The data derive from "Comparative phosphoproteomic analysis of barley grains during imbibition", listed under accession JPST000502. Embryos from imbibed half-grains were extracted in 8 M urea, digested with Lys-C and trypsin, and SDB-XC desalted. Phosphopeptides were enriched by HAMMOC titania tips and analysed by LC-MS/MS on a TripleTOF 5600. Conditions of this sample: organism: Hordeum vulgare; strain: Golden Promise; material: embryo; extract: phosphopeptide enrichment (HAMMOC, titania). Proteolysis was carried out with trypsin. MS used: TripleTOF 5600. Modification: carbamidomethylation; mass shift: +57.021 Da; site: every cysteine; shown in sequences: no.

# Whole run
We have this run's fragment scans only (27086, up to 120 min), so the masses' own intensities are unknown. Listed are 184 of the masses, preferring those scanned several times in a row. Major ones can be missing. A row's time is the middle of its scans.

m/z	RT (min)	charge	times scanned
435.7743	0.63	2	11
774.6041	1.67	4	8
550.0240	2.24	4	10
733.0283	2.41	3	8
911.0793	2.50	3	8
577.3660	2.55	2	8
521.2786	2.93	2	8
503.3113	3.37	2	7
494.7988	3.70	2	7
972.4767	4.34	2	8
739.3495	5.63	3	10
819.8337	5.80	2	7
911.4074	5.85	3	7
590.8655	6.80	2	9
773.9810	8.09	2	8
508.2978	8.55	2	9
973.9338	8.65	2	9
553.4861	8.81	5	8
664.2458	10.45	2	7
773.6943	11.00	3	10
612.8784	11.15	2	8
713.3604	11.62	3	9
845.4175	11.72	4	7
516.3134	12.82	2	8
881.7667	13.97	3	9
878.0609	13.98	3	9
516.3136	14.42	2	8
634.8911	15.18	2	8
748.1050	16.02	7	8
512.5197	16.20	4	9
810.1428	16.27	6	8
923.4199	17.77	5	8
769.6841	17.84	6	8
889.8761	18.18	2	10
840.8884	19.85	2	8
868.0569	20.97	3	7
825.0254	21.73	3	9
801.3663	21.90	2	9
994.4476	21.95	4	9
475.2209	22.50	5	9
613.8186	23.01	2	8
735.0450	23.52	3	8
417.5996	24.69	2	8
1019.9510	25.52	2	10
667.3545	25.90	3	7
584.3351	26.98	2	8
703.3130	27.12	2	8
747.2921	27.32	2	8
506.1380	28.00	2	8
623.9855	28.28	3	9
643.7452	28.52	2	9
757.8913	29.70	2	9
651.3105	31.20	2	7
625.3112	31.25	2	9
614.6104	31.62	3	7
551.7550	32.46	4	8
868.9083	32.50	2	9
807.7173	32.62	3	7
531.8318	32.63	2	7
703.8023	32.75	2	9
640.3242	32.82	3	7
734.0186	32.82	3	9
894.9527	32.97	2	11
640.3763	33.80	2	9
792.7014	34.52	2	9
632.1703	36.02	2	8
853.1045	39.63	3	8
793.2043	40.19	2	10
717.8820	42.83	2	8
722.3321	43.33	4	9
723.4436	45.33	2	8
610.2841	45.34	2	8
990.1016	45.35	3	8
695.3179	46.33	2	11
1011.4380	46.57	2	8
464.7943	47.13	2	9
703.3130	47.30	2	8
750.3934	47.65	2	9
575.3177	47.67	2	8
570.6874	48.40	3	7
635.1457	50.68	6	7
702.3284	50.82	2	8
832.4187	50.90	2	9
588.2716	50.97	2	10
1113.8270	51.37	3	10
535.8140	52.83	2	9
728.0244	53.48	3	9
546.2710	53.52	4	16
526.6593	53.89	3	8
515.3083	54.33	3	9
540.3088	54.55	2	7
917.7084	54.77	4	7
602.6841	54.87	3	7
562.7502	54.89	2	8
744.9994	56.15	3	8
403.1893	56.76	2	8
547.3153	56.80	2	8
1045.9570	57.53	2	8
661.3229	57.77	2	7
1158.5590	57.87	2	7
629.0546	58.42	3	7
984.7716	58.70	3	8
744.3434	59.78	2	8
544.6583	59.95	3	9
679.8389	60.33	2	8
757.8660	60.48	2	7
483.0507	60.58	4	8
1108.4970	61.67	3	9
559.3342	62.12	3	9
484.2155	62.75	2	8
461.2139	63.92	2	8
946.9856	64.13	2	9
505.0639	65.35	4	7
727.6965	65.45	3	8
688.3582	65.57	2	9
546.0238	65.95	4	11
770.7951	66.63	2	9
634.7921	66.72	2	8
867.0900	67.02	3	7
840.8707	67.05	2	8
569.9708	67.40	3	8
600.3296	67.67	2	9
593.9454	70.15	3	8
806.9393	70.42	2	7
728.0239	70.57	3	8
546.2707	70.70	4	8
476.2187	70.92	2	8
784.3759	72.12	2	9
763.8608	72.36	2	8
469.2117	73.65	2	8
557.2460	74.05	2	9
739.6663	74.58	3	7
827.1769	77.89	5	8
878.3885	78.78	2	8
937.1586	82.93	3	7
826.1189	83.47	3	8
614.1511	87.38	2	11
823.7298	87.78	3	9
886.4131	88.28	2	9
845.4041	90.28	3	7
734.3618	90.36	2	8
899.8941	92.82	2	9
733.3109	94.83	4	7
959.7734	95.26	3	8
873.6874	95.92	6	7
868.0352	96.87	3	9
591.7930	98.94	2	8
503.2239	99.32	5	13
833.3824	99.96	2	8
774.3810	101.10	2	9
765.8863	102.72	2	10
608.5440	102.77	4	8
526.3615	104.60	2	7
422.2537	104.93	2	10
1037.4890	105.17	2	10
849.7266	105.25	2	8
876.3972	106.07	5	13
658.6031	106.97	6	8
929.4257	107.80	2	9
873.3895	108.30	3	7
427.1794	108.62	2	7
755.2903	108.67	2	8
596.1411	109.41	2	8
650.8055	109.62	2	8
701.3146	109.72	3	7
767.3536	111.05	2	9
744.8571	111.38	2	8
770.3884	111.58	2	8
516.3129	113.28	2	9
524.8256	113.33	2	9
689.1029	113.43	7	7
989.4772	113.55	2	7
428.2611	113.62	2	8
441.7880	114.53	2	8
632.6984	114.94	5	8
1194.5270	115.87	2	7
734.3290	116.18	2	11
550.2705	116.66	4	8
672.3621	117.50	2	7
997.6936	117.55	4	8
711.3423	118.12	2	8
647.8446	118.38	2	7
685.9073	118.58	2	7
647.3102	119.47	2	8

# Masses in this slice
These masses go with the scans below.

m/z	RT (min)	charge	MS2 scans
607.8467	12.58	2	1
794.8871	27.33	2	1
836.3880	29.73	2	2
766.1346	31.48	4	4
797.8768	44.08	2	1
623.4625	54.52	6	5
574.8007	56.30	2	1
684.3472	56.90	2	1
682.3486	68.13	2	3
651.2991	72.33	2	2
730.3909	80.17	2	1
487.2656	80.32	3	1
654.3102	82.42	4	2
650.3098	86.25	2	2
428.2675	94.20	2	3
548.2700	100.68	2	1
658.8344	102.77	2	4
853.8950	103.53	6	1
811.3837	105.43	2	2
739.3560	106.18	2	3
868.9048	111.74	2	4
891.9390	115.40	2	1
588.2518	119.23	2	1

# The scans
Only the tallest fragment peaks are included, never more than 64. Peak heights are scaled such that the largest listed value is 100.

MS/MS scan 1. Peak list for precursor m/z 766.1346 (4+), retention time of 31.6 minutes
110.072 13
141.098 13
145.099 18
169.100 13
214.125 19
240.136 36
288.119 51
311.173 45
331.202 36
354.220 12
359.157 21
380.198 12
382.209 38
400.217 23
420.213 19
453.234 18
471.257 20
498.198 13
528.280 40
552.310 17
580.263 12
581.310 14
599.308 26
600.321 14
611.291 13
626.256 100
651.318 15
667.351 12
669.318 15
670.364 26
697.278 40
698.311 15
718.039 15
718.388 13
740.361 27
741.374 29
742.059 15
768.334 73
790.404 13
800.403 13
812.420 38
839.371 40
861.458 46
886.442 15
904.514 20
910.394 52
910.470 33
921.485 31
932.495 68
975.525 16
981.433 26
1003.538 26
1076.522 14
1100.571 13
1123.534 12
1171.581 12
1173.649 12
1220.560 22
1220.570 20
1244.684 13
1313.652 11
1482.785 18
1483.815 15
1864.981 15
Suggested sequence: TADAPAAAAVAPPAREPAAAAPAAAAAAAGAS(ph)PSK, 90%
Marked peaks:
110.072 13 n/a
141.098 13 n/a
145.099 18 a2
169.100 13 n/a
214.125 19 n/a
240.136 36 APA internal
288.119 51 b3
311.173 45 APAA internal
331.202 36 y3
354.220 12 n/a
359.157 21 b4
380.198 12 n/a
382.209 38 PAAAA internal
400.217 23 y4-H3PO4
420.213 19 n/a
453.234 18 n/a
471.257 20 y5-H3PO4
498.198 13 y4
528.280 40 y6-H3PO4
552.310 17 n/a
580.263 12 b7-H2O
581.310 14 n/a
599.308 26 y7-H3PO4
600.321 14 n/a
611.291 13 n/a
626.256 100 y6
651.318 15 b8-H2O
667.351 12 n/a
669.318 15 b8
670.364 26 y8-H3PO4
697.278 40 y7
698.311 15 n/a
718.039 15 n/a
718.388 13 n/a
740.361 27 b9
741.374 29 n/a
742.059 15 n/a
768.334 73 y8
790.404 13 n/a
800.403 13 n/a
812.420 38 y10-H3PO4
839.371 40 y9
861.458 46 n/a
886.442 15 n/a
904.514 20 n/a
910.394 52 y10
910.470 33 b11
921.485 31 b21++
932.495 68 n/a
975.525 16 n/a
981.433 26 y11
1003.538 26 n/a
1076.522 14 y24++
1100.571 13 n/a
1123.534 12 y13
1171.581 12 n/a
1173.649 12 n/a
1220.560 22 n/a
1220.570 20 y14
1244.684 13 n/a
1313.652 11 n/a
1482.785 18 n/a
1483.815 15 n/a
1864.981 15 n/a

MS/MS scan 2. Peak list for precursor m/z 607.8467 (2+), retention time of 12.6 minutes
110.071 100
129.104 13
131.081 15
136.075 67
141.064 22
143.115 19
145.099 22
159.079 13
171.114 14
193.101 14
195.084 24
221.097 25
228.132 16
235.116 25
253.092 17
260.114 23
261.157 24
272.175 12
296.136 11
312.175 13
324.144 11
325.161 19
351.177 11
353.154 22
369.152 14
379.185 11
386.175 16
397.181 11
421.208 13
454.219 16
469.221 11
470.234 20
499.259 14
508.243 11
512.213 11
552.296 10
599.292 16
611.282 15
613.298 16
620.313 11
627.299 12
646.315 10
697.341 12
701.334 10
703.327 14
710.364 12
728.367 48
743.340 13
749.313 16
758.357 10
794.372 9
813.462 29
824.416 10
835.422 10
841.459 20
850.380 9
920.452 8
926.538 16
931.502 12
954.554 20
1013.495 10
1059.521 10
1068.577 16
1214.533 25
Suggested sequence: NRDITQLLNK, 75%; else other, 25%
Marked peaks:
110.071 100 n/a
129.104 13 y1-H2O
131.081 15 n/a
136.075 67 n/a
141.064 22 n/a
143.115 19 n/a
145.099 22 n/a
159.079 13 n/a
171.114 14 n/a
193.101 14 n/a
195.084 24 n/a
221.097 25 n/a
228.132 16 n/a
235.116 25 n/a
253.092 17 n/a
260.114 23 n/a
261.157 24 y2
272.175 12 n/a
296.136 11 n/a
312.175 13 n/a
324.144 11 n/a
325.161 19 n/a
351.177 11 n/a
353.154 22 n/a
369.152 14 b3-NH3
379.185 11 n/a
386.175 16 b3
397.181 11 n/a
421.208 13 n/a
454.219 16 n/a
469.221 11 n/a
470.234 20 n/a
499.259 14 b4
508.243 11 n/a
512.213 11 n/a
552.296 10 n/a
599.292 16 n/a
611.282 15 n/a
613.298 16 n/a
620.313 11 n/a
627.299 12 n/a
646.315 10 n/a
697.341 12 n/a
701.334 10 n/a
703.327 14 n/a
710.364 12 b6-H2O
728.367 48 b6
743.340 13 n/a
749.313 16 n/a
758.357 10 n/a
794.372 9 n/a
813.462 29 n/a
824.416 10 b7-NH3
835.422 10 n/a
841.459 20 b7
850.380 9 n/a
920.452 8 n/a
926.538 16 y8-H2O
931.502 12 n/a
954.554 20 b8
1013.495 10 n/a
1059.521 10 n/a
1068.577 16 b9
1214.533 25 n/a

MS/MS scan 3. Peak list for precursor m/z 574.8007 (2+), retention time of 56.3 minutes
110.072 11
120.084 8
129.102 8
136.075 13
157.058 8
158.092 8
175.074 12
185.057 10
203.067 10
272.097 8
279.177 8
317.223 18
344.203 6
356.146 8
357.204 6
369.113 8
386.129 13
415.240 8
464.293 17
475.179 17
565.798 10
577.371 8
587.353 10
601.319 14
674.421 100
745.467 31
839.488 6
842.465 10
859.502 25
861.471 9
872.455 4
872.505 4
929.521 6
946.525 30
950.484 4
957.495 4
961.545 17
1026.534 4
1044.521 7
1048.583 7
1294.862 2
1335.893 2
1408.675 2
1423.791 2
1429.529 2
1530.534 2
Suggested sequence: DSSNAPLFGLK, 99%
Marked peaks:
110.072 11 n/a
120.084 8 immonium F
129.102 8 y1-H2O
136.075 13 n/a
157.058 8 n/a
158.092 8 n/a
175.074 12 a2
185.057 10 b2-H2O
203.067 10 b2
272.097 8 n/a
279.177 8 n/a
317.223 18 y3
344.203 6 n/a
356.146 8 n/a
357.204 6 n/a
369.113 8 n/a
386.129 13 b4-H2O
415.240 8 n/a
464.293 17 y4
475.179 17 b5
565.798 10 prec-H2O++
577.371 8 y5
587.353 10 n/a
601.319 14 n/a
674.421 100 y6
745.467 31 y7
839.488 6 n/a
842.465 10 y8-NH3
859.502 25 y8
861.471 9 n/a
872.455 4 n/a
872.505 4 n/a
929.521 6 y9-NH3
946.525 30 y9
950.484 4 n/a
957.495 4 n/a
961.545 17 n/a
1026.534 4 n/a
1044.521 7 n/a
1048.583 7 n/a
1294.862 2 n/a
1335.893 2 n/a
1408.675 2 n/a
1423.791 2 n/a
1429.529 2 n/a
1530.534 2 n/a

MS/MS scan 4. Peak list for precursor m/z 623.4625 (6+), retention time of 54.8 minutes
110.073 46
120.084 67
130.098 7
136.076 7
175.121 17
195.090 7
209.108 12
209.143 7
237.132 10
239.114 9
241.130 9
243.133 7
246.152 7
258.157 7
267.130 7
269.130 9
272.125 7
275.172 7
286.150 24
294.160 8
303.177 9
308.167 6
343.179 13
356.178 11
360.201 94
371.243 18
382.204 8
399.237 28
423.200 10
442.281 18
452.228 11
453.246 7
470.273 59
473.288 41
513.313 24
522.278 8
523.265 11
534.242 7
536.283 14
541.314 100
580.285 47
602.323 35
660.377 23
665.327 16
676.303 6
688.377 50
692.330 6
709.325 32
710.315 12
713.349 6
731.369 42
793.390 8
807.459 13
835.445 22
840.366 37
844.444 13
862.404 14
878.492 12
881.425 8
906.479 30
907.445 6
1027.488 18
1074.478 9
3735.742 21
Suggested sequence: TTDDAKREIAAFFAHVTHETGHMCYIEEIGGAR via the M+2 peak, 90%
Marked peaks:
110.073 46 immonium H
120.084 67 immonium F
130.098 7 n/a
136.076 7 immonium Y
175.121 17 y1
195.090 7 n/a
209.108 12 n/a
209.143 7 n/a
237.132 10 n/a
239.114 9 n/a
241.130 9 n/a
243.133 7 n/a
246.152 7 y2
258.157 7 n/a
267.130 7 n/a
269.130 9 n/a
272.125 7 n/a
275.172 7 n/a
286.150 24 y3-NH3
294.160 8 n/a
303.177 9 y3
308.167 6 n/a
343.179 13 y4-NH3
356.178 11 n/a
360.201 94 y4
371.243 18 n/a
382.204 8 n/a
399.237 28 REI internal
423.200 10 n/a
442.281 18 n/a
452.228 11 n/a
453.246 7 n/a
470.273 59 REIA internal
473.288 41 y5
513.313 24 n/a
522.278 8 n/a
523.265 11 n/a
534.242 7 n/a
536.283 14 n/a
541.314 100 n/a
580.285 47 n/a
602.323 35 y6
660.377 23 n/a
665.327 16 n/a
676.303 6 n/a
688.377 50 n/a
692.330 6 n/a
709.325 32 y12-H2O++
710.315 12 n/a
713.349 6 y7-H2O
731.369 42 y7
793.390 8 n/a
807.459 13 n/a
835.445 22 n/a
840.366 37 n/a
844.444 13 y8
862.404 14 n/a
878.492 12 n/a
881.425 8 n/a
906.479 30 n/a
907.445 6 n/a
1027.488 18 n/a
1074.478 9 n/a
3735.742 21 n/a

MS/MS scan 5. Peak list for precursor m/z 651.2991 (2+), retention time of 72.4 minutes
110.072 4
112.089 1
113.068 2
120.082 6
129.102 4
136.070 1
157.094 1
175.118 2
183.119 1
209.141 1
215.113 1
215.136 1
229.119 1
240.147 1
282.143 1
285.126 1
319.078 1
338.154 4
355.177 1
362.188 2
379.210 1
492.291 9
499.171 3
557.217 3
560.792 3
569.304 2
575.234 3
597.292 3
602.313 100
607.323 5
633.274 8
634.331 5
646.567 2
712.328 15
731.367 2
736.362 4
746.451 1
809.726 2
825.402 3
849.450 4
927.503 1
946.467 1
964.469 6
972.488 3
Suggested sequence: T(ph)RDLEDLFGR, 99%
Marked peaks:
110.072 4 n/a
112.089 1 n/a
113.068 2 n/a
120.082 6 immonium F
129.102 4 n/a
136.070 1 n/a
157.094 1 n/a
175.118 2 y1
183.119 1 n/a
209.141 1 n/a
215.113 1 y2-NH3
215.136 1 n/a
229.119 1 DL internal
240.147 1 b2-H3PO4
282.143 1 n/a
285.126 1 n/a
319.078 1 n/a
338.154 4 n/a
355.177 1 b3-H3PO4
362.188 2 y3-NH3
379.210 1 y3
492.291 9 y4
499.171 3 n/a
557.217 3 n/a
560.792 3 y9++
569.304 2 n/a
575.234 3 n/a
597.292 3 b5-H3PO4
602.313 100 prec-H3PO4++
607.323 5 y5
633.274 8 n/a
634.331 5 n/a
646.567 2 n/a
712.328 15 b6-H3PO4
731.367 2 n/a
736.362 4 y6
746.451 1 n/a
809.726 2 n/a
825.402 3 b7-H3PO4
849.450 4 y7
927.503 1 n/a
946.467 1 y8-H2O
964.469 6 y8
972.488 3 b8-H3PO4

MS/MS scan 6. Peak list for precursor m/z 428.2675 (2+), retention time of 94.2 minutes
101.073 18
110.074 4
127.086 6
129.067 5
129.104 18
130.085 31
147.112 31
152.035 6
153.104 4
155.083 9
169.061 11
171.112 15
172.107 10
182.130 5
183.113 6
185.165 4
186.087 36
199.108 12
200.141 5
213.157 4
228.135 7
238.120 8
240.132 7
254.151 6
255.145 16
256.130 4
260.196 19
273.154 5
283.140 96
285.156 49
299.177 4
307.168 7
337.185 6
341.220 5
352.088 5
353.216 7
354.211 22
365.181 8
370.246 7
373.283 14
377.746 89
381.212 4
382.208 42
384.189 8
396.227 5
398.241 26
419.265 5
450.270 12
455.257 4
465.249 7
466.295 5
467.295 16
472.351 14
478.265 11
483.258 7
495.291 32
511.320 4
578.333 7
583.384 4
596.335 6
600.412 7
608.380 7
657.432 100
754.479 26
Suggested sequence: TPGQVLIK, 99%
Marked peaks:
101.073 18 n/a
110.074 4 n/a
127.086 6 PG-CO internal
129.067 5 n/a
129.104 18 y1-H2O
130.085 31 y1-NH3
147.112 31 y1
152.035 6 n/a
153.104 4 n/a
155.083 9 PG internal
169.061 11 n/a
171.112 15 a2
172.107 10 n/a
182.130 5 n/a
183.113 6 n/a
185.165 4 n/a
186.087 36 GQ internal
199.108 12 b2
200.141 5 n/a
213.157 4 n/a
228.135 7 a3
238.120 8 b3-H2O
240.132 7 n/a
254.151 6 n/a
255.145 16 n/a
256.130 4 b3
260.196 19 y2
273.154 5 n/a
283.140 96 PGQ internal
285.156 49 GQV internal
299.177 4 n/a
307.168 7 n/a
337.185 6 n/a
341.220 5 QVL internal
352.088 5 n/a
353.216 7 n/a
354.211 22 n/a
365.181 8 n/a
370.246 7 n/a
373.283 14 y3
377.746 89 y7++
381.212 4 n/a
382.208 42 PGQV internal
384.189 8 b4
396.227 5 n/a
398.241 26 GQVL internal
419.265 5 prec-H2O++
450.270 12 n/a
455.257 4 n/a
465.249 7 b5-H2O
466.295 5 n/a
467.295 16 n/a
472.351 14 y4
478.265 11 n/a
483.258 7 b5
495.291 32 PGQVL internal
511.320 4 n/a
578.333 7 b6-H2O
583.384 4 y5-NH3
596.335 6 b6
600.412 7 y5
608.380 7 PGQVLI internal
657.432 100 y6
754.479 26 y7

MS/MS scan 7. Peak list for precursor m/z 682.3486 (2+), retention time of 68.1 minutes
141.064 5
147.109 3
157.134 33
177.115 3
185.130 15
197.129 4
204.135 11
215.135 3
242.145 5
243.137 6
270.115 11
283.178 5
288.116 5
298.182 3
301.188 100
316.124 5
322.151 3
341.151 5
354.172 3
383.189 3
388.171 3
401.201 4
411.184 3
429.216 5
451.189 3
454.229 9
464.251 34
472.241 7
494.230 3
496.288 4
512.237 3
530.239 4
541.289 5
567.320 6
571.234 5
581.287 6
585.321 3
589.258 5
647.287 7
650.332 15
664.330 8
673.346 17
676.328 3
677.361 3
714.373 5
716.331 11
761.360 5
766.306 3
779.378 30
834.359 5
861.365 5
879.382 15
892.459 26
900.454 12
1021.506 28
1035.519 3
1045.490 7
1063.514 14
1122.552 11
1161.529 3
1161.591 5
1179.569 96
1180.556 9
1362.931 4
Suggested sequence: AIGTEIEWYPGK, 99%
Marked peaks:
141.064 5 n/a
147.109 3 n/a
157.134 33 a2
177.115 3 n/a
185.130 15 b2
197.129 4 n/a
204.135 11 y2
215.135 3 n/a
242.145 5 b3
243.137 6 EI internal
270.115 11 n/a
283.178 5 y3-H2O
288.116 5 n/a
298.182 3 n/a
301.188 100 y3
316.124 5 n/a
322.151 3 n/a
341.151 5 n/a
354.172 3 n/a
383.189 3 n/a
388.171 3 n/a
401.201 4 n/a
411.184 3 n/a
429.216 5 IEW internal
451.189 3 n/a
454.229 9 b5-H2O
464.251 34 y4
472.241 7 b5
494.230 3 n/a
496.288 4 n/a
512.237 3 n/a
530.239 4 n/a
541.289 5 n/a
567.320 6 b6-H2O
571.234 5 n/a
581.287 6 y10-H2O++
585.321 3 b6
589.258 5 n/a
647.287 7 n/a
650.332 15 y5
664.330 8 n/a
673.346 17 prec-H2O++
676.328 3 n/a
677.361 3 n/a
714.373 5 b7
716.331 11 n/a
761.360 5 y6-H2O
766.306 3 n/a
779.378 30 y6
834.359 5 n/a
861.365 5 n/a
879.382 15 n/a
892.459 26 y7
900.454 12 b8
1021.506 28 y8
1035.519 3 a9
1045.490 7 b9-H2O
1063.514 14 b9
1122.552 11 y9
1161.529 3 n/a
1161.591 5 n/a
1179.569 96 y10
1180.556 9 n/a
1362.931 4 n/a

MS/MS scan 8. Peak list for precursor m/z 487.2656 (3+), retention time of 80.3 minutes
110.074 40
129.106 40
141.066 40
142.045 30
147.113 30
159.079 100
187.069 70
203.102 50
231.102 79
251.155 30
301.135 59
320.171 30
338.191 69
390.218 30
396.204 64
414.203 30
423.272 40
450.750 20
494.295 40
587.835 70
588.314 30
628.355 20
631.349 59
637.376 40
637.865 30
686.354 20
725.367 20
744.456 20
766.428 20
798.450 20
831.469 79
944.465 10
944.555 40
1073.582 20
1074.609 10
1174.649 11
Suggested sequence: DAVTELSLHYLAK, 99%
Marked peaks:
110.074 40 immonium H
129.106 40 n/a
141.066 40 n/a
142.045 30 n/a
147.113 30 y1
159.079 100 a2
187.069 70 b2
203.102 50 n/a
231.102 79 n/a
251.155 30 n/a
301.135 59 n/a
320.171 30 n/a
338.191 69 n/a
390.218 30 n/a
396.204 64 n/a
414.203 30 n/a
423.272 40 n/a
450.750 20 n/a
494.295 40 y4
587.835 70 y10++
588.314 30 n/a
628.355 20 y11-H2O++
631.349 59 y5
637.376 40 n/a
637.865 30 n/a
686.354 20 n/a
725.367 20 n/a
744.456 20 n/a
766.428 20 n/a
798.450 20 n/a
831.469 79 y7
944.465 10 n/a
944.555 40 y8
1073.582 20 y9
1074.609 10 n/a
1174.649 11 y10

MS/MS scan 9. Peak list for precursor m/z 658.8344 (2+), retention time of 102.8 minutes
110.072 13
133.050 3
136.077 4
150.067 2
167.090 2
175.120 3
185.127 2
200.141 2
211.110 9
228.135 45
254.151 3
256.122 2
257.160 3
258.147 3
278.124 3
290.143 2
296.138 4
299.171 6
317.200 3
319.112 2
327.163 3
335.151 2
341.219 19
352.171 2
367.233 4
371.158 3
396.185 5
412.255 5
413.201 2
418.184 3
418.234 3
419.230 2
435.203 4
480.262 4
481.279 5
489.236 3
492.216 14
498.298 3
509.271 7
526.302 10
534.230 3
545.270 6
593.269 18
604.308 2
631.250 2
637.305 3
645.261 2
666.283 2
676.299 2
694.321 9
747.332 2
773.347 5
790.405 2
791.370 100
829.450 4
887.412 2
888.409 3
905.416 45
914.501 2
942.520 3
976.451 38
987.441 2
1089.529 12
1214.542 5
Suggested sequence: LNIANPTTGCQK, 99%
Marked peaks:
110.072 13 n/a
133.050 3 n/a
136.077 4 n/a
150.067 2 n/a
167.090 2 n/a
175.120 3 n/a
185.127 2 IA internal
200.141 2 a2
211.110 9 b2-NH3
228.135 45 b2
254.151 3 n/a
256.122 2 n/a
257.160 3 y2-H2O
258.147 3 y2-NH3
278.124 3 n/a
290.143 2 n/a
296.138 4 n/a
299.171 6 NIA internal
317.200 3 n/a
319.112 2 n/a
327.163 3 n/a
335.151 2 n/a
341.219 19 b3
352.171 2 n/a
367.233 4 n/a
371.158 3 n/a
396.185 5 y7++
412.255 5 b4
413.201 2 n/a
418.184 3 n/a
418.234 3 n/a
419.230 2 n/a
435.203 4 y3
480.262 4 n/a
481.279 5 n/a
489.236 3 n/a
492.216 14 y4
498.298 3 n/a
509.271 7 b5-NH3
526.302 10 b5
534.230 3 n/a
545.270 6 y10++
593.269 18 y5
604.308 2 n/a
631.250 2 n/a
637.305 3 n/a
645.261 2 n/a
666.283 2 n/a
676.299 2 y6-H2O
694.321 9 y6
747.332 2 n/a
773.347 5 n/a
790.405 2 n/a
791.370 100 y7
829.450 4 n/a
887.412 2 y8-H2O
888.409 3 n/a
905.416 45 y8
914.501 2 n/a
942.520 3 n/a
976.451 38 y9
987.441 2 n/a
1089.529 12 y10
1214.542 5 n/a

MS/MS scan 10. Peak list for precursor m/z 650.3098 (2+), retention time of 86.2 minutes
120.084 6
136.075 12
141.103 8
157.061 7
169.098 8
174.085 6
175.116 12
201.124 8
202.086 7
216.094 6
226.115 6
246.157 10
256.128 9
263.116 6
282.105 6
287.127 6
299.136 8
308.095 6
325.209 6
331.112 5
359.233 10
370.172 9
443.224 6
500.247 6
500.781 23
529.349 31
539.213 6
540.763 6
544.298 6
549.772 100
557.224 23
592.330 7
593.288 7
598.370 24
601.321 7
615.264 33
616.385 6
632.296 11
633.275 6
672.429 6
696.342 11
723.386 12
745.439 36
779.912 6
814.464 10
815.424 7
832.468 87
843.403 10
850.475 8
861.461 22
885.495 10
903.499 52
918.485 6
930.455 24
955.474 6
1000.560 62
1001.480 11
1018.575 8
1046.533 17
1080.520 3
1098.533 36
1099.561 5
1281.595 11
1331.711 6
Suggested sequence: NSPASFS(ph)GLLAR, 99%
Marked peaks:
120.084 6 n/a
136.075 12 n/a
141.103 8 PA-CO internal
157.061 7 n/a
169.098 8 PA internal
174.085 6 a2
175.116 12 y1
201.124 8 n/a
202.086 7 b2
216.094 6 n/a
226.115 6 n/a
246.157 10 y2
256.128 9 SPA internal
263.116 6 n/a
282.105 6 b3-NH3
287.127 6 n/a
299.136 8 b3
308.095 6 n/a
325.209 6 n/a
331.112 5 n/a
359.233 10 y3
370.172 9 b4
443.224 6 n/a
500.247 6 n/a
500.781 23 y10-H3PO4++
529.349 31 y5
539.213 6 n/a
540.763 6 y10-H2O++
544.298 6 y11-H3PO4++
549.772 100 y10++
557.224 23 n/a
592.330 7 n/a
593.288 7 y11++
598.370 24 y6-H3PO4
601.321 7 prec-H3PO4++
615.264 33 n/a
616.385 6 n/a
632.296 11 n/a
633.275 6 n/a
672.429 6 n/a
696.342 11 y6
723.386 12 n/a
745.439 36 y7-H3PO4
779.912 6 n/a
814.464 10 n/a
815.424 7 n/a
832.468 87 y8-H3PO4
843.403 10 y7
850.475 8 n/a
861.461 22 n/a
885.495 10 n/a
903.499 52 y9-H3PO4
918.485 6 n/a
930.455 24 y8
955.474 6 n/a
1000.560 62 y10-H3PO4
1001.480 11 y9
1018.575 8 n/a
1046.533 17 n/a
1080.520 3 y10-H2O
1098.533 36 y10
1099.561 5 n/a
1281.595 11 n/a
1331.711 6 n/a

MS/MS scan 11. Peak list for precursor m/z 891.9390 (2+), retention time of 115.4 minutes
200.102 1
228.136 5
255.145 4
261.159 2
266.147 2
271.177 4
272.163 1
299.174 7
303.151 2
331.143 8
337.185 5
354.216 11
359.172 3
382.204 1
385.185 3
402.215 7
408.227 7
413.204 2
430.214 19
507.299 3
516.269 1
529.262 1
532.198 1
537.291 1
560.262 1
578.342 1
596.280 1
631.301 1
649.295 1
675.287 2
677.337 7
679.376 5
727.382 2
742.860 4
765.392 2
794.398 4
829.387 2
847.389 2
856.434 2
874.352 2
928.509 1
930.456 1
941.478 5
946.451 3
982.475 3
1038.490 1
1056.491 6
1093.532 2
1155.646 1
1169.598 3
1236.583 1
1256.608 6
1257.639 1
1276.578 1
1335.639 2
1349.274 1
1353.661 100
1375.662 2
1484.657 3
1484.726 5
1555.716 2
Suggested sequence: VGAAMPSLDFDTAVFNK, 99%
Marked peaks:
200.102 1 GAA internal
228.136 5 b3
255.145 4 n/a
261.159 2 y2
266.147 2 n/a
271.177 4 a4
272.163 1 TAV internal
299.174 7 b4
303.151 2 n/a
331.143 8 GAAM internal
337.185 5 n/a
354.216 11 n/a
359.172 3 n/a
382.204 1 n/a
385.185 3 n/a
402.215 7 a5
408.227 7 y3
413.204 2 PSLD internal
430.214 19 b5
507.299 3 y4
516.269 1 n/a
529.262 1 n/a
532.198 1 n/a
537.291 1 n/a
560.262 1 n/a
578.342 1 n/a
596.280 1 b7-H2O
631.301 1 n/a
649.295 1 n/a
675.287 2 n/a
677.337 7 y12++
679.376 5 y6
727.382 2 b8
742.860 4 y13++
765.392 2 n/a
794.398 4 y7
829.387 2 n/a
847.389 2 n/a
856.434 2 n/a
874.352 2 n/a
928.509 1 n/a
930.456 1 n/a
941.478 5 y8
946.451 3 n/a
982.475 3 n/a
1038.490 1 y9-H2O
1056.491 6 y9
1093.532 2 n/a
1155.646 1 n/a
1169.598 3 y10
1236.583 1 n/a
1256.608 6 y11
1257.639 1 n/a
1276.578 1 b13
1335.639 2 y12-H2O
1349.274 1 n/a
1353.661 100 y12
1375.662 2 b14
1484.657 3 n/a
1484.726 5 y13
1555.716 2 y14

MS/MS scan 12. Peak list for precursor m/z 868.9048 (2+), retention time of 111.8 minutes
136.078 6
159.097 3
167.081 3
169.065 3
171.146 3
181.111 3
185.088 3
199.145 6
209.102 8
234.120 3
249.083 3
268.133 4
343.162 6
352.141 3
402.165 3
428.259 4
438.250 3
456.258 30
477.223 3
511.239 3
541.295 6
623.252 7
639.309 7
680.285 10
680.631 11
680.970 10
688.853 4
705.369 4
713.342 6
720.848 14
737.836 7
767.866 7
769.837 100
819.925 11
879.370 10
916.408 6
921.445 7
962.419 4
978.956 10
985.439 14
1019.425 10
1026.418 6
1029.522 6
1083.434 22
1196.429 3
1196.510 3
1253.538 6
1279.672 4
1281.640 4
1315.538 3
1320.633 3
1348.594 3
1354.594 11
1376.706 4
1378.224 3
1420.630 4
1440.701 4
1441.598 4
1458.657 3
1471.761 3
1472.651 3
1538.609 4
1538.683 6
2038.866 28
Suggested sequence: VVPSTGIGM(ox)AANS(ph)PPSR, 99%
Marked peaks:
136.078 6 n/a
159.097 3 n/a
167.081 3 n/a
169.065 3 n/a
171.146 3 a2
181.111 3 n/a
185.088 3 n/a
199.145 6 b2
209.102 8 n/a
234.120 3 n/a
249.083 3 n/a
268.133 4 n/a
343.162 6 PSTG internal
352.141 3 n/a
402.165 3 n/a
428.259 4 n/a
438.250 3 y4-H2O
456.258 30 y4
477.223 3 n/a
511.239 3 n/a
541.295 6 b6
623.252 7 y5
639.309 7 y6-H3PO4
680.285 10 n/a
680.631 11 n/a
680.970 10 n/a
688.853 4 n/a
705.369 4 n/a
713.342 6 n/a
720.848 14 y15-H3PO4++
737.836 7 y15-CH4SO++
767.866 7 n/a
769.837 100 y15++
819.925 11 prec-H3PO4++
879.370 10 y8
916.408 6 n/a
921.445 7 n/a
962.419 4 n/a
978.956 10 n/a
985.439 14 y10-H3PO4
1019.425 10 n/a
1026.418 6 y9
1029.522 6 n/a
1083.434 22 y10
1196.429 3 n/a
1196.510 3 y11
1253.538 6 y12
1279.672 4 n/a
1281.640 4 n/a
1315.538 3 n/a
1320.633 3 n/a
1348.594 3 n/a
1354.594 11 y13
1376.706 4 n/a
1378.224 3 n/a
1420.630 4 n/a
1440.701 4 y15-H3PO4
1441.598 4 y14
1458.657 3 b15-NH3
1471.761 3 n/a
1472.651 3 n/a
1538.609 4 n/a
1538.683 6 y15
2038.866 28 n/a

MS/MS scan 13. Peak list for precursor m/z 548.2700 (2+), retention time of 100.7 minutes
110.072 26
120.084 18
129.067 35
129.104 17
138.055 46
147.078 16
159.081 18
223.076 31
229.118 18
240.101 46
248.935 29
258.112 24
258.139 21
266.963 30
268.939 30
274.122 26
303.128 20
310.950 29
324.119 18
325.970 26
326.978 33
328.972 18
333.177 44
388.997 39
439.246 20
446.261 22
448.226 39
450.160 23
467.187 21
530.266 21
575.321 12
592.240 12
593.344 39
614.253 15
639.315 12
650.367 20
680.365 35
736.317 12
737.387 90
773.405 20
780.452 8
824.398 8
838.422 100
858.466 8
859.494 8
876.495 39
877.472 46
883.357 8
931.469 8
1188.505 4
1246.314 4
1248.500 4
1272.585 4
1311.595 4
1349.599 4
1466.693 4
Suggested sequence: EQTGSFLGEK, 99%
Marked peaks:
110.072 26 n/a
120.084 18 immonium F
129.067 35 n/a
129.104 17 y1-H2O
138.055 46 n/a
147.078 16 n/a
159.081 18 n/a
223.076 31 n/a
229.118 18 n/a
240.101 46 b2-H2O
248.935 29 n/a
258.112 24 b2
258.139 21 n/a
266.963 30 n/a
268.939 30 n/a
274.122 26 n/a
303.128 20 n/a
310.950 29 n/a
324.119 18 n/a
325.970 26 n/a
326.978 33 n/a
328.972 18 n/a
333.177 44 y3
388.997 39 n/a
439.246 20 n/a
446.261 22 y4
448.226 39 n/a
450.160 23 n/a
467.187 21 n/a
530.266 21 n/a
575.321 12 y5-H2O
592.240 12 n/a
593.344 39 n/a
614.253 15 n/a
639.315 12 n/a
650.367 20 n/a
680.365 35 y6
736.317 12 n/a
737.387 90 y7
773.405 20 n/a
780.452 8 n/a
824.398 8 n/a
838.422 100 y8
858.466 8 n/a
859.494 8 n/a
876.495 39 n/a
877.472 46 n/a
883.357 8 n/a
931.469 8 n/a
1188.505 4 n/a
1246.314 4 n/a
1248.500 4 n/a
1272.585 4 n/a
1311.595 4 n/a
1349.599 4 n/a
1466.693 4 n/a

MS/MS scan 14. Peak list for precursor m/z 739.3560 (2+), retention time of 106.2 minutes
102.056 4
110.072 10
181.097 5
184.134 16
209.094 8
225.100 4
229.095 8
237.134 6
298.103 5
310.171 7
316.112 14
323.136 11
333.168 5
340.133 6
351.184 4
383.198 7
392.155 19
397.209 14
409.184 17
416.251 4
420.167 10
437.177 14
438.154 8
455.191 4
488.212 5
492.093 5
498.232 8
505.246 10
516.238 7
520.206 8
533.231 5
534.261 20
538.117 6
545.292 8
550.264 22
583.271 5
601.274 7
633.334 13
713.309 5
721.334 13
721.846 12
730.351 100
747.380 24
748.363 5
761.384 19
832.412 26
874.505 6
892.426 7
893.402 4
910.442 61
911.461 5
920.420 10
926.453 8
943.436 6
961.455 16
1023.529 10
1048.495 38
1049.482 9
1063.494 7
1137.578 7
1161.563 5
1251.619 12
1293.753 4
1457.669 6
Suggested sequence: EPNNLYNVHSYK, 99%
Marked peaks:
102.056 4 a1
110.072 10 immonium H
181.097 5 n/a
184.134 16 n/a
209.094 8 b2-H2O
225.100 4 HS internal
229.095 8 NN internal
237.134 6 VH internal
298.103 5 n/a
310.171 7 y2
316.112 14 n/a
323.136 11 b3-H2O
333.168 5 n/a
340.133 6 n/a
351.184 4 n/a
383.198 7 n/a
392.155 19 n/a
397.209 14 y3
409.184 17 n/a
416.251 4 n/a
420.167 10 n/a
437.177 14 b4-H2O
438.154 8 b4-NH3
455.191 4 b4
488.212 5 n/a
492.093 5 n/a
498.232 8 n/a
505.246 10 n/a
516.238 7 n/a
520.206 8 n/a
533.231 5 n/a
534.261 20 y4
538.117 6 n/a
545.292 8 n/a
550.264 22 b5-H2O
583.271 5 n/a
601.274 7 n/a
633.334 13 y5
713.309 5 n/a
721.334 13 n/a
721.846 12 n/a
730.351 100 prec-H2O++
747.380 24 y6
748.363 5 n/a
761.384 19 n/a
832.412 26 n/a
874.505 6 n/a
892.426 7 y7-H2O
893.402 4 y7-NH3
910.442 61 y7
911.461 5 n/a
920.420 10 n/a
926.453 8 b8-H2O
943.436 6 n/a
961.455 16 n/a
1023.529 10 y8
1048.495 38 n/a
1049.482 9 n/a
1063.494 7 b9-H2O
1137.578 7 y9
1161.563 5 n/a
1251.619 12 y10
1293.753 4 n/a
1457.669 6 n/a

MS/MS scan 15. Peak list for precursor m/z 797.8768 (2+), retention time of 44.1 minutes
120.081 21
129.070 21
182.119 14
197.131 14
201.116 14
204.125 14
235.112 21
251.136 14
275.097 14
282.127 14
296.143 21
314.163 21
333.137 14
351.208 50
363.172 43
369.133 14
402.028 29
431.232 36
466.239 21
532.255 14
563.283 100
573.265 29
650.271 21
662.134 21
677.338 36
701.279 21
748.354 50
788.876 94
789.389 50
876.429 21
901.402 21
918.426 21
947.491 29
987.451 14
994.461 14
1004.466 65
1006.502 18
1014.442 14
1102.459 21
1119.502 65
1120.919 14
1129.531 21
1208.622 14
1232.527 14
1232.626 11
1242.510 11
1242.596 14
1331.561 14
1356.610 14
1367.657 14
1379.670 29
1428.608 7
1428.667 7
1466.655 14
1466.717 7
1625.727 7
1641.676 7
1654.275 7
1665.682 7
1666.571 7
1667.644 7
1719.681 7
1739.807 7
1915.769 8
Suggested sequence: QSFLDGAQANPDFGK, 99%
Marked peaks:
120.081 21 immonium F
129.070 21 n/a
182.119 14 n/a
197.131 14 n/a
201.116 14 n/a
204.125 14 n/a
235.112 21 n/a
251.136 14 n/a
275.097 14 n/a
282.127 14 n/a
296.143 21 n/a
314.163 21 n/a
333.137 14 n/a
351.208 50 y3
363.172 43 b3
369.133 14 n/a
402.028 29 n/a
431.232 36 n/a
466.239 21 y4
532.255 14 n/a
563.283 100 y5
573.265 29 b5-H2O
650.271 21 n/a
662.134 21 n/a
677.338 36 y6
701.279 21 n/a
748.354 50 y7
788.876 94 prec-H2O++
789.389 50 n/a
876.429 21 y8
901.402 21 b9-NH3
918.426 21 b9
947.491 29 n/a
987.451 14 y10-NH3
994.461 14 n/a
1004.466 65 y10
1006.502 18 n/a
1014.442 14 n/a
1102.459 21 y11-NH3
1119.502 65 y11
1120.919 14 n/a
1129.531 21 b11
1208.622 14 n/a
1232.527 14 n/a
1232.626 11 n/a
1242.510 11 n/a
1242.596 14 n/a
1331.561 14 n/a
1356.610 14 n/a
1367.657 14 n/a
1379.670 29 y13
1428.608 7 n/a
1428.667 7 n/a
1466.655 14 n/a
1466.717 7 y14
1625.727 7 n/a
1641.676 7 n/a
1654.275 7 n/a
1665.682 7 n/a
1666.571 7 n/a
1667.644 7 n/a
1719.681 7 n/a
1739.807 7 n/a
1915.769 8 n/a

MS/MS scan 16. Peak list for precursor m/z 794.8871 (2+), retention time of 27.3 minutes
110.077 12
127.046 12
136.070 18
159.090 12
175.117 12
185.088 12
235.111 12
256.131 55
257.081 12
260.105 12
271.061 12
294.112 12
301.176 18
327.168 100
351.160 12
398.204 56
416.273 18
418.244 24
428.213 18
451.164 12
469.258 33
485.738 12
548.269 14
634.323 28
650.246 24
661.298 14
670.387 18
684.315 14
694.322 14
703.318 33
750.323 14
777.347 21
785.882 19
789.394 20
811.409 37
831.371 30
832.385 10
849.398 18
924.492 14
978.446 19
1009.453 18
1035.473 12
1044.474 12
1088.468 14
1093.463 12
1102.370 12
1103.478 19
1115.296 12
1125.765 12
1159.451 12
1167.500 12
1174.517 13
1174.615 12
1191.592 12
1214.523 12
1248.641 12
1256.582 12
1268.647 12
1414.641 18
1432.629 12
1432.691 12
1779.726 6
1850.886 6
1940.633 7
Suggested sequence: (ac)-AAAAAAAAEASSADSRR, 99%
Marked peaks:
110.077 12 n/a
127.046 12 n/a
136.070 18 n/a
159.090 12 n/a
175.117 12 y1
185.088 12 b2
235.111 12 n/a
256.131 55 b3
257.081 12 n/a
260.105 12 n/a
271.061 12 n/a
294.112 12 n/a
301.176 18 n/a
327.168 100 b4
351.160 12 n/a
398.204 56 b5
416.273 18 n/a
418.244 24 y3
428.213 18 n/a
451.164 12 n/a
469.258 33 n/a
485.738 12 n/a
548.269 14 n/a
634.323 28 n/a
650.246 24 n/a
661.298 14 n/a
670.387 18 n/a
684.315 14 n/a
694.322 14 y15-NH3++
703.318 33 n/a
750.323 14 n/a
777.347 21 n/a
785.882 19 prec-H2O++
789.394 20 n/a
811.409 37 b10
831.371 30 n/a
832.385 10 y8-NH3
849.398 18 n/a
924.492 14 n/a
978.446 19 y9
1009.453 18 n/a
1035.473 12 n/a
1044.474 12 n/a
1088.468 14 n/a
1093.463 12 n/a
1102.370 12 n/a
1103.478 19 n/a
1115.296 12 n/a
1125.765 12 n/a
1159.451 12 n/a
1167.500 12 n/a
1174.517 13 n/a
1174.615 12 n/a
1191.592 12 y12
1214.523 12 n/a
1248.641 12 n/a
1256.582 12 n/a
1268.647 12 n/a
1414.641 18 b16
1432.629 12 n/a
1432.691 12 n/a
1779.726 6 n/a
1850.886 6 n/a
1940.633 7 n/a

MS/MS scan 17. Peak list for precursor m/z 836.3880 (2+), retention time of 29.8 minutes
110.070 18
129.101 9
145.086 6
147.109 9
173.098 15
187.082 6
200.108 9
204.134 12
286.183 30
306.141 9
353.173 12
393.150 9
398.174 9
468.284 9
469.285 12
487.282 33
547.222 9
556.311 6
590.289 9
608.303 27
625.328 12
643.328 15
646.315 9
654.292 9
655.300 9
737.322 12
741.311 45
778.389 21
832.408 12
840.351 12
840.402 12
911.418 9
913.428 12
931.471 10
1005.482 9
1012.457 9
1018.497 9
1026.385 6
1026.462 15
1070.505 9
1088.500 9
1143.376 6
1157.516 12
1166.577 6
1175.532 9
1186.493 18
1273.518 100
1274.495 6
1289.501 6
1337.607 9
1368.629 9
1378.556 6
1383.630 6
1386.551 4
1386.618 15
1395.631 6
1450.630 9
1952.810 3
Suggested sequence: TALLSCDAVSS(ph)PSVGK, 65%; else TALLSCDAVSSPS(ph)VGK, 35%
Marked peaks (top candidate):
110.070 18 n/a
129.101 9 n/a
145.086 6 n/a
147.109 9 n/a
173.098 15 n/a
187.082 6 n/a
200.108 9 n/a
204.134 12 y2
286.183 30 b3
306.141 9 n/a
353.173 12 n/a
393.150 9 n/a
398.174 9 n/a
468.284 9 b5-H2O
469.285 12 y5-H2O
487.282 33 y5
547.222 9 n/a
556.311 6 y6-H3PO4
590.289 9 n/a
608.303 27 n/a
625.328 12 n/a
643.328 15 n/a
646.315 9 b6
654.292 9 y6
655.300 9 n/a
737.322 12 n/a
741.311 45 y7
778.389 21 n/a
832.408 12 b8
840.351 12 n/a
840.402 12 y8
911.418 9 y9
913.428 12 b9-H2O
931.471 10 b9
1005.482 9 n/a
1012.457 9 n/a
1018.497 9 b10
1026.385 6 n/a
1026.462 15 y10
1070.505 9 n/a
1088.500 9 y11-H3PO4
1143.376 6 n/a
1157.516 12 n/a
1166.577 6 n/a
1175.532 9 y12-H3PO4
1186.493 18 y11
1273.518 100 y12
1274.495 6 n/a
1289.501 6 n/a
1337.607 9 n/a
1368.629 9 n/a
1378.556 6 n/a
1383.630 6 n/a
1386.551 4 n/a
1386.618 15 y13
1395.631 6 n/a
1450.630 9 b14-H2O
1952.810 3 n/a

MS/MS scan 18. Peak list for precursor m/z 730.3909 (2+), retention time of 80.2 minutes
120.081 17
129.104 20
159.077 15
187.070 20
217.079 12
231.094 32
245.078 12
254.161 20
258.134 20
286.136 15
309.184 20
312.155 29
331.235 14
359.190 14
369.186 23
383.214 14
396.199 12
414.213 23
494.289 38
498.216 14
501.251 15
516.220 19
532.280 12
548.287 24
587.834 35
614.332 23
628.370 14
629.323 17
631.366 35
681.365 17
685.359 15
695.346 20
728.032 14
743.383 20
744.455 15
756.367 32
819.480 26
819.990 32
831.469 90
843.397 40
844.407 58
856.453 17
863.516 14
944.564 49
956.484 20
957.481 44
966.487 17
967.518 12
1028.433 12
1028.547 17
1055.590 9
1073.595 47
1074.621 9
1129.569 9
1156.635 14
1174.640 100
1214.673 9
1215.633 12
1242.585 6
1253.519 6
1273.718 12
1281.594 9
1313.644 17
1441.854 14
The same neutral mass as scan 8, in a different charge state and at about the same time. Shared peaks include that scan's b2, y4, y7, y8, y9, y10 and y10++.
Suggested sequence: DAVTELSLHYLAK, 99%
Marked peaks:
120.081 17 n/a
129.104 20 n/a
159.077 15 a2
187.070 20 b2
217.079 12 n/a
231.094 32 n/a
245.078 12 n/a
254.161 20 n/a
258.134 20 n/a
286.136 15 b3
309.184 20 n/a
312.155 29 n/a
331.235 14 y3
359.190 14 n/a
369.186 23 n/a
383.214 14 n/a
396.199 12 n/a
414.213 23 LHY internal
494.289 38 y4
498.216 14 b5-H2O
501.251 15 n/a
516.220 19 b5
532.280 12 n/a
548.287 24 n/a
587.834 35 y10++
614.332 23 y5-NH3
628.370 14 n/a
629.323 17 b6
631.366 35 y5
681.365 17 n/a
685.359 15 n/a
695.346 20 n/a
728.032 14 n/a
743.383 20 n/a
744.455 15 y6
756.367 32 n/a
819.480 26 n/a
819.990 32 n/a
831.469 90 y7
843.397 40 n/a
844.407 58 n/a
856.453 17 n/a
863.516 14 n/a
944.564 49 y8
956.484 20 n/a
957.481 44 n/a
966.487 17 b9
967.518 12 n/a
1028.433 12 n/a
1028.547 17 n/a
1055.590 9 y9-H2O
1073.595 47 y9
1074.621 9 n/a
1129.569 9 b10
1156.635 14 y10-H2O
1174.640 100 y10
1214.673 9 n/a
1215.633 12 n/a
1242.585 6 n/a
1253.519 6 n/a
1273.718 12 y11
1281.594 9 n/a
1313.644 17 n/a
1441.854 14 n/a

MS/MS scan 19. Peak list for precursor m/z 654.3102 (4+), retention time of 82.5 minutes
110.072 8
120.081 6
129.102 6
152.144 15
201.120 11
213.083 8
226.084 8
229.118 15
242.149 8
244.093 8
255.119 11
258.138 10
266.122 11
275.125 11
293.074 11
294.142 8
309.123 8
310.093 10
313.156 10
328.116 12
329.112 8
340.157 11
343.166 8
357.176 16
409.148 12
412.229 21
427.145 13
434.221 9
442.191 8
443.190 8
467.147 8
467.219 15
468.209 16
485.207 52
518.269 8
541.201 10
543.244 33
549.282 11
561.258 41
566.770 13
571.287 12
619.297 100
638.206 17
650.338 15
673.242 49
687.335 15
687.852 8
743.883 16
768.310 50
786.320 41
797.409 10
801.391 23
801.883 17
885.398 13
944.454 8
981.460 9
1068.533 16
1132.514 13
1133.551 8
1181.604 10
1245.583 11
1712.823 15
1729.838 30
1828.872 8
Suggested sequence: NPDDSGSIVQDLQISTM(ox)FTHHQK, 99%
Marked peaks:
110.072 8 immonium H
120.081 6 immonium F
129.102 6 y1-H2O
152.144 15 n/a
201.120 11 n/a
213.083 8 n/a
226.084 8 n/a
229.118 15 n/a
242.149 8 n/a
244.093 8 n/a
255.119 11 n/a
258.138 10 n/a
266.122 11 n/a
275.125 11 n/a
293.074 11 n/a
294.142 8 n/a
309.123 8 b3-H2O
310.093 10 n/a
313.156 10 n/a
328.116 12 PDD internal
329.112 8 n/a
340.157 11 n/a
343.166 8 n/a
357.176 16 QDL internal
409.148 12 n/a
412.229 21 y3
427.145 13 n/a
434.221 9 n/a
442.191 8 n/a
443.190 8 n/a
467.147 8 n/a
467.219 15 n/a
468.209 16 n/a
485.207 52 n/a
518.269 8 n/a
541.201 10 n/a
543.244 33 n/a
549.282 11 y4
561.258 41 n/a
566.770 13 y9++
571.287 12 n/a
619.297 100 n/a
638.206 17 n/a
650.338 15 y5
673.242 49 b7
687.335 15 y11++
687.852 8 n/a
743.883 16 y12++
768.310 50 b8-H2O
786.320 41 b8
797.409 10 y6
801.391 23 y13++
801.883 17 n/a
885.398 13 b9
944.454 8 y7
981.460 9 n/a
1068.533 16 n/a
1132.514 13 y9
1133.551 8 n/a
1181.604 10 y10-CH4SO
1245.583 11 y10
1712.823 15 y14-NH3
1729.838 30 y14
1828.872 8 y15

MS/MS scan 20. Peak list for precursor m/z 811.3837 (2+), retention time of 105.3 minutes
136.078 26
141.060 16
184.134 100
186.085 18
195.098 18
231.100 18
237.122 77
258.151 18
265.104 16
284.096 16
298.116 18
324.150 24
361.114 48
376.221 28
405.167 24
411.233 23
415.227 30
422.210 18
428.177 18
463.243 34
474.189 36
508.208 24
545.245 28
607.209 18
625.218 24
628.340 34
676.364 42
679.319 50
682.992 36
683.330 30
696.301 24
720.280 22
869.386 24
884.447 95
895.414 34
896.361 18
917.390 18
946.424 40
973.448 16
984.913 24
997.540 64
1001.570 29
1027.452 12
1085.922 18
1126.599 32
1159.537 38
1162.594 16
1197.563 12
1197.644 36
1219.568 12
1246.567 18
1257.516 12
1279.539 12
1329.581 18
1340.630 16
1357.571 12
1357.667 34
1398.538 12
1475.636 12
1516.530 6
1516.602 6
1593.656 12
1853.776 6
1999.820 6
Suggested sequence: TYCAEIAHNVSTQK, 99%
Marked peaks:
136.078 26 immonium Y
141.060 16 n/a
184.134 100 n/a
186.085 18 n/a
195.098 18 n/a
231.100 18 n/a
237.122 77 a2
258.151 18 n/a
265.104 16 n/a
284.096 16 n/a
298.116 18 n/a
324.150 24 n/a
361.114 48 n/a
376.221 28 y3
405.167 24 n/a
411.233 23 n/a
415.227 30 n/a
422.210 18 n/a
428.177 18 n/a
463.243 34 y4
474.189 36 n/a
508.208 24 n/a
545.245 28 n/a
607.209 18 b5-H2O
625.218 24 b5
628.340 34 n/a
676.364 42 y6
679.319 50 y12++
682.992 36 n/a
683.330 30 n/a
696.301 24 n/a
720.280 22 n/a
869.386 24 n/a
884.447 95 y8
895.414 34 n/a
896.361 18 n/a
917.390 18 n/a
946.424 40 b8
973.448 16 n/a
984.913 24 n/a
997.540 64 y9
1001.570 29 n/a
1027.452 12 n/a
1085.922 18 n/a
1126.599 32 y10
1159.537 38 b10
1162.594 16 n/a
1197.563 12 n/a
1197.644 36 y11
1219.568 12 n/a
1246.567 18 b11
1257.516 12 n/a
1279.539 12 n/a
1329.581 18 b12-H2O
1340.630 16 y12-NH3
1357.571 12 n/a
1357.667 34 y12
1398.538 12 n/a
1475.636 12 b13
1516.530 6 n/a
1516.602 6 n/a
1593.656 12 n/a
1853.776 6 n/a
1999.820 6 n/a

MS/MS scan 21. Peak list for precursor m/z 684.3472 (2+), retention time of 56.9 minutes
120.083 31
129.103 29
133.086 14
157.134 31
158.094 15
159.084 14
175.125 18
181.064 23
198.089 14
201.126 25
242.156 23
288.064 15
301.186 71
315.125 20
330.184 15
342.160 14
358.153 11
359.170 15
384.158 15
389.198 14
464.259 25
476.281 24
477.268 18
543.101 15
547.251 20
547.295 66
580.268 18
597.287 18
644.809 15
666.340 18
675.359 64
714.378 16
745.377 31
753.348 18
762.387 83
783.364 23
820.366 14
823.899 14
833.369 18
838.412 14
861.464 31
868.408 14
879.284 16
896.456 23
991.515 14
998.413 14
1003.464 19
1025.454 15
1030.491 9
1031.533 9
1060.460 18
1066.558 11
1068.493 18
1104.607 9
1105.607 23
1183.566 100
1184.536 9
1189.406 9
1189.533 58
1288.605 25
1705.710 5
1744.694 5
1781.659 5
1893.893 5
Against scan 7, this peptide measures about 4.00 Da heavier. Recurring here: that scan's b7, y3 and y4. Moved by the same mass: scan 7's y6 to 783.36, y7 to 896.46, y10 to 1183.57.
Suggested sequence: AIGTEIEW(kyn)YPGK, 90%
Marked peaks:
120.083 31 n/a
129.103 29 y1-H2O
133.086 14 n/a
157.134 31 a2
158.094 15 n/a
159.084 14 n/a
175.125 18 n/a
181.064 23 n/a
198.089 14 n/a
201.126 25 n/a
242.156 23 n/a
288.064 15 n/a
301.186 71 y3
315.125 20 n/a
330.184 15 n/a
342.160 14 n/a
358.153 11 n/a
359.170 15 n/a
384.158 15 n/a
389.198 14 n/a
464.259 25 y4
476.281 24 n/a
477.268 18 n/a
543.101 15 n/a
547.251 20 n/a
547.295 66 n/a
580.268 18 n/a
597.287 18 n/a
644.809 15 n/a
666.340 18 n/a
675.359 64 n/a
714.378 16 b7
745.377 31 n/a
753.348 18 n/a
762.387 83 n/a
783.364 23 y6
820.366 14 n/a
823.899 14 n/a
833.369 18 n/a
838.412 14 n/a
861.464 31 n/a
868.408 14 n/a
879.284 16 n/a
896.456 23 y7
991.515 14 n/a
998.413 14 n/a
1003.464 19 n/a
1025.454 15 n/a
1030.491 9 n/a
1031.533 9 n/a
1060.460 18 n/a
1066.558 11 n/a
1068.493 18 n/a
1104.607 9 n/a
1105.607 23 n/a
1183.566 100 y10
1184.536 9 n/a
1189.406 9 n/a
1189.533 58 n/a
1288.605 25 n/a
1705.710 5 n/a
1744.694 5 n/a
1781.659 5 n/a
1893.893 5 n/a

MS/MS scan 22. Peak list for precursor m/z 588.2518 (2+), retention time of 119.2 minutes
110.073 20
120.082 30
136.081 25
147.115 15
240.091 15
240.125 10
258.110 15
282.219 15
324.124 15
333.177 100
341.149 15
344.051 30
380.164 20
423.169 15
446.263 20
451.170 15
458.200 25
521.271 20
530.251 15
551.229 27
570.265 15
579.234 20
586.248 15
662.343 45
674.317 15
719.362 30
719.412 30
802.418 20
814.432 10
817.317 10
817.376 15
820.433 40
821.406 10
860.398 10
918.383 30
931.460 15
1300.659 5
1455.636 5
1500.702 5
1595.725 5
Relative to scan 13, the neutral mass is about 79.96 Da heavier. Recurring here: that scan's b2, y3 and y4. Moved by the same mass: scan 13's y8 to 918.38.
Suggested sequence: EQTGS(ph)FLGEK, 85%; else EQT(ph)GSFLGEK, 15%
Marked peaks (top candidate):
110.073 20 n/a
120.082 30 immonium F
136.081 25 n/a
147.115 15 y1
240.091 15 n/a
240.125 10 n/a
258.110 15 b2
282.219 15 n/a
324.124 15 n/a
333.177 100 y3
341.149 15 b3-H2O
344.051 30 n/a
380.164 20 n/a
423.169 15 n/a
446.263 20 y4
451.170 15 n/a
458.200 25 n/a
521.271 20 n/a
530.251 15 n/a
551.229 27 n/a
570.265 15 n/a
579.234 20 n/a
586.248 15 n/a
662.343 45 y6-H3PO4
674.317 15 n/a
719.362 30 y7-H3PO4
719.412 30 n/a
802.418 20 n/a
814.432 10 n/a
817.317 10 n/a
817.376 15 n/a
820.433 40 y8-H3PO4
821.406 10 n/a
860.398 10 n/a
918.383 30 y8
931.460 15 n/a
1300.659 5 n/a
1455.636 5 n/a
1500.702 5 n/a
1595.725 5 n/a

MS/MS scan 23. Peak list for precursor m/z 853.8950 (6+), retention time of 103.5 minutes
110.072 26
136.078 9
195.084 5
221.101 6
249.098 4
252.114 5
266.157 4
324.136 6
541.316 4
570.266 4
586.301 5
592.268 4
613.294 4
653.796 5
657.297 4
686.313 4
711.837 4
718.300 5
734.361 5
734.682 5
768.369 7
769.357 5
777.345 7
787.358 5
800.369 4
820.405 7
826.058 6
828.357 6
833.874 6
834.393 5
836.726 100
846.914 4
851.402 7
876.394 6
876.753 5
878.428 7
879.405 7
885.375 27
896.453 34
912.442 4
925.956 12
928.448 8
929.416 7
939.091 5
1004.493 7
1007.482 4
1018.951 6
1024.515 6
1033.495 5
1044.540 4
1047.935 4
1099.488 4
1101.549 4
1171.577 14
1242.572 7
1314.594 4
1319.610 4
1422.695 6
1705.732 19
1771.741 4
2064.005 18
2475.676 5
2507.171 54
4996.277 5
Suggested sequence: no reliable match

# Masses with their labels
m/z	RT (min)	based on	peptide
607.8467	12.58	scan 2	NRDITQLLNK (uncertain)
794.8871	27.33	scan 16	(ac)-AAAAAAAAEASSADSRR
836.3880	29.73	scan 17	TALLSCDAVSS(ph)PSVGK (site uncertain)
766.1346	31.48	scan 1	TADAPAAAAVAPPAREPAAAAPAAAAAAAGAS(ph)PSK
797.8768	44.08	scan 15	QSFLDGAQANPDFGK
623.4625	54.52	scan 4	TTDDAKREIAAFFAHVTHETGHMCYIEEIGGAR via the M+2 peak
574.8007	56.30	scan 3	DSSNAPLFGLK
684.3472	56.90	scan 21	AIGTEIEW(kyn)YPGK
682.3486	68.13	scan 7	AIGTEIEWYPGK
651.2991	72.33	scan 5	T(ph)RDLEDLFGR
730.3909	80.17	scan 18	DAVTELSLHYLAK
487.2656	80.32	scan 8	DAVTELSLHYLAK
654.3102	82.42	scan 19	NPDDSGSIVQDLQISTM(ox)FTHHQK
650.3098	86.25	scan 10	NSPASFS(ph)GLLAR
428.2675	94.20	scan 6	TPGQVLIK
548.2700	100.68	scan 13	EQTGSFLGEK
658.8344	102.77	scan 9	LNIANPTTGCQK
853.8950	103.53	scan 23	unlabelled
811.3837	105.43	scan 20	TYCAEIAHNVSTQK
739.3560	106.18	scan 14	EPNNLYNVHSYK
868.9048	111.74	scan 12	VVPSTGIGM(ox)AANS(ph)PPSR
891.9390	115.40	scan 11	VGAAMPSLDFDTAVFNK
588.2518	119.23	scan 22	EQTGS(ph)FLGEK (site uncertain)